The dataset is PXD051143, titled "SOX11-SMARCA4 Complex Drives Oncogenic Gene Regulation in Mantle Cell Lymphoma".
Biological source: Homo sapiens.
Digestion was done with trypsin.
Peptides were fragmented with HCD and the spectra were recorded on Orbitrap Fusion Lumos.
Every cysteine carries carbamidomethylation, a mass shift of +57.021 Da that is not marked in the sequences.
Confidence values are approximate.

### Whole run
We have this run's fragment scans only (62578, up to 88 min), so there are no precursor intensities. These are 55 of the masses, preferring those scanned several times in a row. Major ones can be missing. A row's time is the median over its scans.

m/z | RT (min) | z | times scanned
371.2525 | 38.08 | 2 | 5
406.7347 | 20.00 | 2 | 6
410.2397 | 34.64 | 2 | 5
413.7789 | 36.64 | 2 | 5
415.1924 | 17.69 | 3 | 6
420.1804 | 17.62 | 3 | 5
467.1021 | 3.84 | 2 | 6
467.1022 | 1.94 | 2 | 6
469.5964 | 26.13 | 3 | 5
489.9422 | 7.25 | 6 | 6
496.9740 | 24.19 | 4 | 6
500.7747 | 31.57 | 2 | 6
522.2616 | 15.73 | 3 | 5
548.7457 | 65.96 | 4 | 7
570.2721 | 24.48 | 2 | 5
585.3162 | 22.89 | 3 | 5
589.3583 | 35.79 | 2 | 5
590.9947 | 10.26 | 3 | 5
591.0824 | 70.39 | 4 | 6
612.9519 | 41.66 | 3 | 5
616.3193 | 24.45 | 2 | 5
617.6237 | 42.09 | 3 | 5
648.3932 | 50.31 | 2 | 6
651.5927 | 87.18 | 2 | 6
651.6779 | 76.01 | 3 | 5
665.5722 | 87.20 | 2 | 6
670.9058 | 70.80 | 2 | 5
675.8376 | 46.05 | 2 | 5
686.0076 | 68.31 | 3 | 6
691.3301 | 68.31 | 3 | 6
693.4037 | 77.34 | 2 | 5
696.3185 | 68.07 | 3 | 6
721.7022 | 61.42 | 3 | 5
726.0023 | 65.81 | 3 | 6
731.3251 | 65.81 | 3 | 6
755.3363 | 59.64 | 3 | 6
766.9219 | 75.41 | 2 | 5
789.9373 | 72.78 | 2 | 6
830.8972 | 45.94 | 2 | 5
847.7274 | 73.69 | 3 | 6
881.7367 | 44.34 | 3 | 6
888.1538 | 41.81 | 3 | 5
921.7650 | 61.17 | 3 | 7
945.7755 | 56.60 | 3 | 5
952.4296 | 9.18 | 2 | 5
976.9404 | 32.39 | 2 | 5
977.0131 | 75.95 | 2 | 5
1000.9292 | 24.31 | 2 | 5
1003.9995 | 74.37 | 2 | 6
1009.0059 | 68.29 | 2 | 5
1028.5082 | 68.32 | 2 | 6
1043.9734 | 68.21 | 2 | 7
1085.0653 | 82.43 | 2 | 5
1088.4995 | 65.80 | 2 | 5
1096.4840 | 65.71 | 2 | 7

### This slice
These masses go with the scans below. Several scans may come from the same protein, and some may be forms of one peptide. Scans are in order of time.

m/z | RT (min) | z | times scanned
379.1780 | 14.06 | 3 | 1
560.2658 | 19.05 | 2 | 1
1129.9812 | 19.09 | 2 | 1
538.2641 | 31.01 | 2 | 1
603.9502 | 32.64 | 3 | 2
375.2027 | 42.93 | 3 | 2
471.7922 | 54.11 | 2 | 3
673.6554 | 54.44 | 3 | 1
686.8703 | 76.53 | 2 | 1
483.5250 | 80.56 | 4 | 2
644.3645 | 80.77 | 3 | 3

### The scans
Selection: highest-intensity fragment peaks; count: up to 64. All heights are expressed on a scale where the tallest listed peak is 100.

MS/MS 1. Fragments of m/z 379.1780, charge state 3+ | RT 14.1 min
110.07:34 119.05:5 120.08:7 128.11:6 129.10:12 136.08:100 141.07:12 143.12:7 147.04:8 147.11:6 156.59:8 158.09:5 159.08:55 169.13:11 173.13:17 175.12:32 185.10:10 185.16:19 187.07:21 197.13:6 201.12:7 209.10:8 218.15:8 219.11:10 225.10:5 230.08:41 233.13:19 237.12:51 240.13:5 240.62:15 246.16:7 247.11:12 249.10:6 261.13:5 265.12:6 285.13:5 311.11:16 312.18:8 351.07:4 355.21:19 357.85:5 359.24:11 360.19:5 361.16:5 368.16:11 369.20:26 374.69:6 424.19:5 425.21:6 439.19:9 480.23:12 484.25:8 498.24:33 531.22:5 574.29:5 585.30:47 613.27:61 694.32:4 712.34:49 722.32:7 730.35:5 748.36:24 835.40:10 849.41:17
Peaks accounted for: 175.12 = y1 +R, 312.18 = y2 +H, 156.59 = y2++, 369.20 = y3 +G, 185.10 = y3++, 498.24 = y4 +E, 613.27 = y5 +D, 712.34 = y6 +V, 311.11 = b2 +YM(ox), 424.19 = b3 +I, 158.09 = y1-NH3, 480.23 = y4-H2O, 240.62 = y4-H2O++, 694.32 = y6-H2O, 247.11 = b2-CH4SO, 360.19 = b3-CH4SO, 574.29 = b5-CH4SO, 357.85 = p-CH4SO+++, 233.13 = int. M(ox)I-CO, 261.13 = int. M(ox)I, 110.07 = imm. H, 136.08 = imm. Y
Peptide: YM(ox)IVDEGHR 99%
Apparently also in the isolation window: DAVTYTEHAK (3+, m/z 378.85): 147.11 = y1, 187.07 = b2, 218.15 = y2, 355.21 = y3, 484.25 = y4, 585.30 = y5, 748.36 = y6, 849.41 = y7

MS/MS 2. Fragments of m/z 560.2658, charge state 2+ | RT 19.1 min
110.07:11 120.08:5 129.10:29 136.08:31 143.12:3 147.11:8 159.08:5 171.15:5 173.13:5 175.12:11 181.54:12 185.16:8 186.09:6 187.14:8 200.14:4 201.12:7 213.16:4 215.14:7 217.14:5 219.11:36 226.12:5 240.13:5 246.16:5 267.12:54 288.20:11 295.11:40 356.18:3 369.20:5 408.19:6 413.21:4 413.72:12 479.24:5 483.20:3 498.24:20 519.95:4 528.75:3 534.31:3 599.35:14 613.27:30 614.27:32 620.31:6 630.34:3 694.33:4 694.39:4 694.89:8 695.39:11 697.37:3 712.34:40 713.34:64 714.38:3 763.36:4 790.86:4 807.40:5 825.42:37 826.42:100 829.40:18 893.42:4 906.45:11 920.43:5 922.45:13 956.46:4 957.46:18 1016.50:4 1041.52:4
Relative to scan 1, this peptide measures about 16.00 Da lighter. The peaks in common include scan 1's y1, y3, y4, y5 and y6. Moved by the same mass: scan 1's b2 to 295.11, b3 to 408.19.
Peaks accounted for: 175.12 = y1 +R, 369.20 = y3 +GH, 498.24 = y4 +E, 613.27 = y5 +D, 712.34 = y6 +V, 825.42 = y7 +I, 413.21 = y7++, 956.46 = y8 +M, 295.11 = b2 +YM, 408.19 = b3 +I, 694.33 = y6-H2O, 267.12 = a2, 110.07 = imm. H, 136.08 = imm. Y
Peptide: YMIVDEGHR 99%

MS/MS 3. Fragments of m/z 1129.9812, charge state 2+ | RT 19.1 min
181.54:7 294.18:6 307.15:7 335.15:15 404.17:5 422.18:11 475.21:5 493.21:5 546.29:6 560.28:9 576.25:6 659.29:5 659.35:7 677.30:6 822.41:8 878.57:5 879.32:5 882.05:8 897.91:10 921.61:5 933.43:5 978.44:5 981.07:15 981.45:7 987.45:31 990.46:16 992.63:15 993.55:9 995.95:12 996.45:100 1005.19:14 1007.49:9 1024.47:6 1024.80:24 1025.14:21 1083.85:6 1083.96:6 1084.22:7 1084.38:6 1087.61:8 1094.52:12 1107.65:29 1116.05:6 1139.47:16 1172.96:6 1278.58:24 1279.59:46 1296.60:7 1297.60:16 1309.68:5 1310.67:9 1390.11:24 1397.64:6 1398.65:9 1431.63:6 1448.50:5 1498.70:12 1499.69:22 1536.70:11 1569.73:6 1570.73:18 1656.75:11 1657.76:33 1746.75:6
Peaks accounted for: none
Peptide: unassigned

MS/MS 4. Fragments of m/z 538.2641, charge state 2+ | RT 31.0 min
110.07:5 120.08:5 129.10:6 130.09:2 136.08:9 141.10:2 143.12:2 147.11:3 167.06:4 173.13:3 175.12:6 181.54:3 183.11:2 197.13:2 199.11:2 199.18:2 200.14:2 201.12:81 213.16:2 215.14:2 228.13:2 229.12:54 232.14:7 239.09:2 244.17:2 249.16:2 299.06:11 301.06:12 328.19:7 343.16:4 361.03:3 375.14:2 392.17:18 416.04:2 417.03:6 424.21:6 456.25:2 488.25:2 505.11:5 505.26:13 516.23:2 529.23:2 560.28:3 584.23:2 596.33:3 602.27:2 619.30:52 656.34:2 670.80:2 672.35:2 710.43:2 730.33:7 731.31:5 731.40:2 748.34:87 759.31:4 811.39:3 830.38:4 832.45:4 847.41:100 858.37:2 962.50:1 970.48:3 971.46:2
Peaks accounted for: 175.12 = y1 +R, 232.14 = y2 +G, 392.17 = y3 +C, 505.26 = y4 +I, 619.30 = y5 +N, 748.34 = y6 +E, 847.41 = y7 +V, 424.21 = y7++, 229.12 = b2 +DI, 328.19 = b3 +V, 375.14 = y3-NH3, 602.27 = y5-NH3, 730.33 = y6-H2O, 731.31 = y6-NH3, 830.38 = y7-NH3, 201.12 = a2, 200.14 = int. NI-CO, 213.16 = int. IV, 228.13 = int. NI, 343.16 = int. VEN, 456.25 = int. IVEN
Peptide: DIVENICGR 99%

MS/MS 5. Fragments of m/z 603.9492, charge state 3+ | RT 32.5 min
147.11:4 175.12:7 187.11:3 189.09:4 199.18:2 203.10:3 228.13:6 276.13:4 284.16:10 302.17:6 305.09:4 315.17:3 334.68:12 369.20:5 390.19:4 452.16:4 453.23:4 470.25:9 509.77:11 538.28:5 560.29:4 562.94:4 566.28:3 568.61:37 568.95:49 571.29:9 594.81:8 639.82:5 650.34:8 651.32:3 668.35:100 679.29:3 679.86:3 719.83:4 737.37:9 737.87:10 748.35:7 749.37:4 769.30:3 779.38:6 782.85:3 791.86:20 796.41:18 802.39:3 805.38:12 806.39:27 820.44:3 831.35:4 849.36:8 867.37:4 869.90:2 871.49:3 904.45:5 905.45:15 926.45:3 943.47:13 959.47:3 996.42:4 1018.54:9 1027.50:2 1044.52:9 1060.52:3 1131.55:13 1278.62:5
Peaks accounted for: 175.12 = y1 +R, 369.20 = y3 +GH, 470.25 = y4 +T, 571.29 = y5 +T, 668.35 = y6 +P, 334.68 = y6++, 796.41 = y7 +Q, 943.47 = y8 +F, 1044.52 = y9 +T, 1131.55 = y10 +S, 566.28 = y10++, 1278.62 = y11 +F, 639.82 = y11++, 719.83 = y12++ +C, 748.35 = y13++ +G, 791.86 = y14++ +S, 869.90 = y16++ +GV, 228.13 = b3 +AGV, 315.17 = b4 +S, 679.29 = b7 +GCF, 867.37 = b9 +ST, 650.34 = y6-H2O, 651.32 = y6-NH3, 779.38 = y7-NH3, 390.19 = y7-NH3++, 926.45 = y8-NH3, 1027.50 = y9-NH3, 782.85 = y14-H2O++, 849.36 = b9-H2O, 996.42 = b10-H2O, 187.11 = int. VS, 189.09 = int. ST, 203.10 = int. TT, 276.13 = int. FQ, 305.09 = int. SGC, 452.16 = int. SGCF
Peptide: AGVSGCFSTFQPTTGHR 99%

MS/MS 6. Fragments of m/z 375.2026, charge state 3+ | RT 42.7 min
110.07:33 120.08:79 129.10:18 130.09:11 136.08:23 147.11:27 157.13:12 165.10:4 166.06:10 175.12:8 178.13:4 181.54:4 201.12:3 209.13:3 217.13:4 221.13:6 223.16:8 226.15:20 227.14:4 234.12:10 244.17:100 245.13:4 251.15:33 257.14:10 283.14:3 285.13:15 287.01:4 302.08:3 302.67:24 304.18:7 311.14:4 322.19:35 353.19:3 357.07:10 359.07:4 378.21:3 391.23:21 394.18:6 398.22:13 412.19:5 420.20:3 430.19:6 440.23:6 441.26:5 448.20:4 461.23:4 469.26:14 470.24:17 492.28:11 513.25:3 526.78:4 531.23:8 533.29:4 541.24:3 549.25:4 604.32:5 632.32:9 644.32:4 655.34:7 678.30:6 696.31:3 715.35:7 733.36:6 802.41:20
Peaks accounted for: 147.11 = y1 +K, 244.17 = y2 +P, 391.23 = y3 +F, 492.28 = y4 +T, 655.34 = y5 +Y, 802.41 = y6 +F, 470.24 = y7++ +H, 526.78 = y8++ +L, 322.19 = b3 +ALH, 469.26 = b4 +F, 632.32 = b5 +Y, 733.36 = b6 +T, 129.10 = y1-H2O, 130.09 = y1-NH3, 226.15 = y2-H2O, 227.14 = y2-NH3, 461.23 = y7-H2O++, 304.18 = b3-H2O, 715.35 = b6-H2O, 157.13 = a2, 441.26 = a4, 604.32 = a5, 217.13 = int. FP-CO, 223.16 = int. LH-CO, 245.13 = int. FP, 251.15 = int. LH, 257.14 = int. HF-CO, 283.14 = int. FY-CO, 285.13 = int. HF, 311.14 = int. FY, 394.18 = int. FYT-H2O, 398.22 = int. LHF, 412.19 = int. FYT, 448.20 = int. HFY, 549.25 = int. HFYT, 110.07 = imm. H, 120.08 = imm. F, 136.08 = imm. Y
Peptide: ALHFYTFPK 99%

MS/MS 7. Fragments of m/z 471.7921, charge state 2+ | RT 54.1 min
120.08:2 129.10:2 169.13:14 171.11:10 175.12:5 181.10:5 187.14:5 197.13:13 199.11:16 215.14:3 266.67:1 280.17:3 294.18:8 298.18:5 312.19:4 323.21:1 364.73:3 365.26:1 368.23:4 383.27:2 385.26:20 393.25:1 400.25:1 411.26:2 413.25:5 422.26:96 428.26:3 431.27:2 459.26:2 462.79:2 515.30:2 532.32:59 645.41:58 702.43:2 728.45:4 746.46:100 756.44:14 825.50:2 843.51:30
Peaks accounted for: 175.12 = y1 +R, 385.26 = y3 +PL, 532.32 = y4 +F, 266.67 = y4++, 645.41 = y5 +I, 323.21 = y5++, 746.46 = y6 +T, 843.51 = y7 +P, 422.26 = y7++, 197.13 = b2 +VP, 298.18 = b3 +T, 411.26 = b4 +I, 368.23 = y3-NH3, 515.30 = y4-NH3, 728.45 = y6-H2O, 364.73 = y6-H2O++, 825.50 = y7-H2O, 413.25 = y7-H2O++, 280.17 = b3-H2O, 393.25 = b4-H2O, 169.13 = a2, 383.27 = a4, 462.79 = p-H2O++, 171.11 = int. PT-CO, 181.10 = int. PT-H2O, 187.14 = int. TI-CO, 199.11 = int. PT, 215.14 = int. TI, 294.18 = int. PTI-H2O, 312.19 = int. PTI, 459.26 = int. PTIF, 120.08 = imm. F
Peptide: VPTIFPLR 99%

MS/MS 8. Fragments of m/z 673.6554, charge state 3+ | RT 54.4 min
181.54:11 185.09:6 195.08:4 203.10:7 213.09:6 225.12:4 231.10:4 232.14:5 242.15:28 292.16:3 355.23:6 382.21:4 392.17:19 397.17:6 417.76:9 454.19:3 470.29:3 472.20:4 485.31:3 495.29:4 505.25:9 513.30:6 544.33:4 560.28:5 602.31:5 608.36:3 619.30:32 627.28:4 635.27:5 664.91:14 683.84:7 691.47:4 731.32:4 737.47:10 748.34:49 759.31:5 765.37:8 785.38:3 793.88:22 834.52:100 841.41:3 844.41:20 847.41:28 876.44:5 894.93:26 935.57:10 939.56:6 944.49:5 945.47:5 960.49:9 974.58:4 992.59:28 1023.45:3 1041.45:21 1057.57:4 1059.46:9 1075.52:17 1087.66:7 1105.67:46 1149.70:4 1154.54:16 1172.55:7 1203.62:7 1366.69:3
Relative to scan 4, this peptide measures about 943.43 Da heavier. The peaks in common include scan 4's y2, y3, y4, y5, y6 and y7. Moved by the same mass: that scan's b2 to 1172.55 (b10 here).
Peaks accounted for: 232.14 = y2 +GR, 392.17 = y3 +C, 505.25 = y4 +I, 619.30 = y5 +N, 748.34 = y6 +E, 847.41 = y7 +V, 960.49 = y8 +I, 1075.52 = y9 +D, 1203.62 = y10 +K, 602.31 = y10++, 1366.69 = y11 +Y, 683.84 = y11++, 765.37 = y12++ +Y, 793.88 = y13++ +G, 844.41 = y14++ +T, 894.93 = y15++ +T, 231.10 = b2 +ET, 1059.46 = b9, 1172.55 = b10 +I, 731.32 = y6-NH3, 785.38 = y13-NH3++, 213.09 = b2-H2O, 472.20 = b5-H2O, 635.27 = b6-H2O, 1041.45 = b9-H2O, 1154.54 = b10-H2O, 203.10 = a2, 292.16 = int. YK
Peptide: ETTTGYYKDIVENICGR 99%

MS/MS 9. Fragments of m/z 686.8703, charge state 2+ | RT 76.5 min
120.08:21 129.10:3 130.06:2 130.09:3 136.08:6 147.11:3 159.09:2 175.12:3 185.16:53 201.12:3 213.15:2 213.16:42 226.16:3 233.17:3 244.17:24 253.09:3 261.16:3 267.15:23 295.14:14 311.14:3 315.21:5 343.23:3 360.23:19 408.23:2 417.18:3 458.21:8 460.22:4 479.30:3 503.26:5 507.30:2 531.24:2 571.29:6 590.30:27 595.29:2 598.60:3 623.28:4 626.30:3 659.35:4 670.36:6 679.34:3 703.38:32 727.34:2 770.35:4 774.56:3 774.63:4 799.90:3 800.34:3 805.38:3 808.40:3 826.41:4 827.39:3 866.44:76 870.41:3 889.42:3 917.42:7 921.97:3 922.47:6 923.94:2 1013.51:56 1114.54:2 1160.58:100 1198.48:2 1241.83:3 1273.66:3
Peaks accounted for: 147.11 = y1 +K, 244.17 = y2 +P, 343.23 = y3 +V, 503.26 = y4 +C, 590.30 = y5 +S, 703.38 = y6 +L, 866.44 = y7 +Y, 1013.51 = y8 +F, 1160.58 = y9 +F, 1273.66 = y10 +I, 213.16 = b2 +VI, 360.23 = b3 +F, 507.30 = b4 +F, 670.36 = b5 +Y, 129.10 = y1-H2O, 130.09 = y1-NH3, 226.16 = y2-H2O, 185.16 = a2, 479.30 = a4, 201.12 = int. LS, 233.17 = int. IF-CO, 261.16 = int. IF, 267.15 = int. FF-CO, 295.14 = int. FF, 311.14 = int. FY, 408.23 = int. IFF, 458.21 = int. FFY, 460.22 = int. LSCV, 571.29 = int. IFFY, 120.08 = imm. F, 136.08 = imm. Y
Peptide: VIFFYLSCVPK 99%

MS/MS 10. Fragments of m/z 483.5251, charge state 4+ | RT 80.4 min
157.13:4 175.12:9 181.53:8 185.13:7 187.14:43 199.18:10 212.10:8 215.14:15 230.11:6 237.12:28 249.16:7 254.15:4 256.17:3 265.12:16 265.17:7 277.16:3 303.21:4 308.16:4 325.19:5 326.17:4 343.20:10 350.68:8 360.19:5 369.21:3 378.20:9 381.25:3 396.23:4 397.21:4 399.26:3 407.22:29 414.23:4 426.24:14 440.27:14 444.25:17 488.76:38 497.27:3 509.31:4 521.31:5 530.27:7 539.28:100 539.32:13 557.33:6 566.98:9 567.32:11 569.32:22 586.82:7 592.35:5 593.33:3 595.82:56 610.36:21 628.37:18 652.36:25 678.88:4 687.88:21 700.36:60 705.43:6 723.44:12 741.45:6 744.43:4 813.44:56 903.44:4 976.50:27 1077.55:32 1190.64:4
Peaks accounted for: 175.12 = y1 +R, 303.21 = y2 +K, 440.27 = y3 +H, 569.32 = y4 +E, 700.36 = y5 +M, 350.68 = y5++, 813.44 = y6 +L, 407.22 = y6++, 976.50 = y7 +Y, 488.76 = y7++, 326.17 = y7+++, 1077.55 = y8 +T, 539.28 = y8++, 1190.64 = y9 +I, 595.82 = y9++, 652.36 = y10++ +L, 687.88 = y11++ +A, 744.43 = y12++ +I, 215.14 = b2 +TI, 343.20 = b3 +Q, 444.25 = b4 +T, 557.33 = b5 +I, 628.37 = b6 +A, 741.45 = b7 +L, 530.27 = y8-H2O++, 586.82 = y9-H2O++, 678.88 = y11-H2O++, 325.19 = b3-H2O, 426.24 = b4-H2O, 539.32 = b5-H2O, 610.36 = b6-H2O, 723.44 = b7-H2O, 187.14 = a2, 157.13 = int. IA-CO, 185.13 = int. IA, 212.10 = int. QT-H2O, 230.11 = int. QT, 237.12 = int. TY-CO, 249.16 = int. YL-CO, 265.12 = int. TY, 277.16 = int. YL, 360.19 = int. ITY-H2O, 378.20 = int. ITY, 399.26 = int. TIAL, 414.23 = int. QTIA
Peptide: TIQTIALITYLMEHKR 99%

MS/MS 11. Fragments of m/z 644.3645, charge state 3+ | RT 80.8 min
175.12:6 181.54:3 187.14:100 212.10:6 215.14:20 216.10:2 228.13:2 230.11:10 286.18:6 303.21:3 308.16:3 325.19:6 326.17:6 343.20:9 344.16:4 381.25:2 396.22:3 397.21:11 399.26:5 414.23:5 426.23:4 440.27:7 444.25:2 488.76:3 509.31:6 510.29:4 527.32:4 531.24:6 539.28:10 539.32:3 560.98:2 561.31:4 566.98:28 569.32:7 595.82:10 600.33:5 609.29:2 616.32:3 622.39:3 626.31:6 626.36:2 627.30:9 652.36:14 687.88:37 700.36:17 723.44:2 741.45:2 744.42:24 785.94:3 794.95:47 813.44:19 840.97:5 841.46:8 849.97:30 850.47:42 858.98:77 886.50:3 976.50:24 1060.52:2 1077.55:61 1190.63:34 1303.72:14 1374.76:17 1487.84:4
Same neutral mass as scan 10, in a different charge state and at about the same time. Shared peaks include that scan's y7++, y8, y8++, y9, y9++, y10++, y11++ and y12++.
Peaks accounted for: 175.12 = y1 +R, 303.21 = y2 +K, 440.27 = y3 +H, 569.32 = y4 +E, 700.36 = y5 +M, 813.44 = y6 +L, 976.50 = y7 +Y, 488.76 = y7++, 1077.55 = y8 +T, 539.28 = y8++, 1190.63 = y9 +I, 595.82 = y9++, 1303.72 = y10 +L, 652.36 = y10++, 1374.76 = y11 +A, 687.88 = y11++, 1487.84 = y12 +I, 744.42 = y12++, 794.95 = y13++ +T, 858.98 = y14++ +Q, 215.14 = b2 +TI, 343.20 = b3 +Q, 444.25 = b4 +T, 741.45 = b7 +IAL, 1060.52 = y8-NH3, 785.94 = y13-H2O++, 849.97 = y14-H2O++, 850.47 = y14-NH3++, 325.19 = b3-H2O, 326.17 = b3-NH3, 426.23 = b4-H2O, 539.32 = b5-H2O, 723.44 = b7-H2O, 187.14 = a2, 212.10 = int. QT-H2O, 230.11 = int. QT, 286.18 = int. TIA, 399.26 = int. TIAL, 414.23 = int. QTIA
Peptide: TIQTIALITYLMEHKR 99%

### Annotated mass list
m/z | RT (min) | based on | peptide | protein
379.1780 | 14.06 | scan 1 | YM(ox)IVDEGHR | SMARCA4 (or a close relative)
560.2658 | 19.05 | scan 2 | YMIVDEGHR | SMARCA4 (or a close relative)
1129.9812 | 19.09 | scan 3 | unknown | -
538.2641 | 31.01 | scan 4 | DIVENICGR | TMPO
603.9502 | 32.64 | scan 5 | AGVSGCFSTFQPTTGHR | THAP11
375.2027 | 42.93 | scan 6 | ALHFYTFPK | THAP11
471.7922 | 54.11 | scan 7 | VPTIFPLR | THAP11
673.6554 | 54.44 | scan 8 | ETTTGYYKDIVENICGR | TMPO
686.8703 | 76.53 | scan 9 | VIFFYLSCVPK | ZFC3H1
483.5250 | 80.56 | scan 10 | TIQTIALITYLMEHKR | SMARCA4 (or a close relative)
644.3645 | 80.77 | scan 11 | TIQTIALITYLMEHKR | SMARCA4 (or a close relative)

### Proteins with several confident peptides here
- Scans 1, 2, 10 and 11: 2 peptides of SWI/SNF-related matrix-associated actin-dependent regulator of chromatin subfamily A member 4 (SMARCA4, P51532). These scans cover residues 786-801 and 877-885 of its 1647 residues. Each could also come from a close relative.
- Scans 4 and 8: 2 peptides of Lamina-associated polypeptide 2, isoform alpha (TMPO, P42166). These scans cover residues 316-332 of its 694 residues.
- Scans 5, 6 and 7: 3 peptides of THAP domain-containing protein 11 (THAP11, Q96EK4). These scans cover residues 20-28, 43-59 and 76-83 of its 314 residues.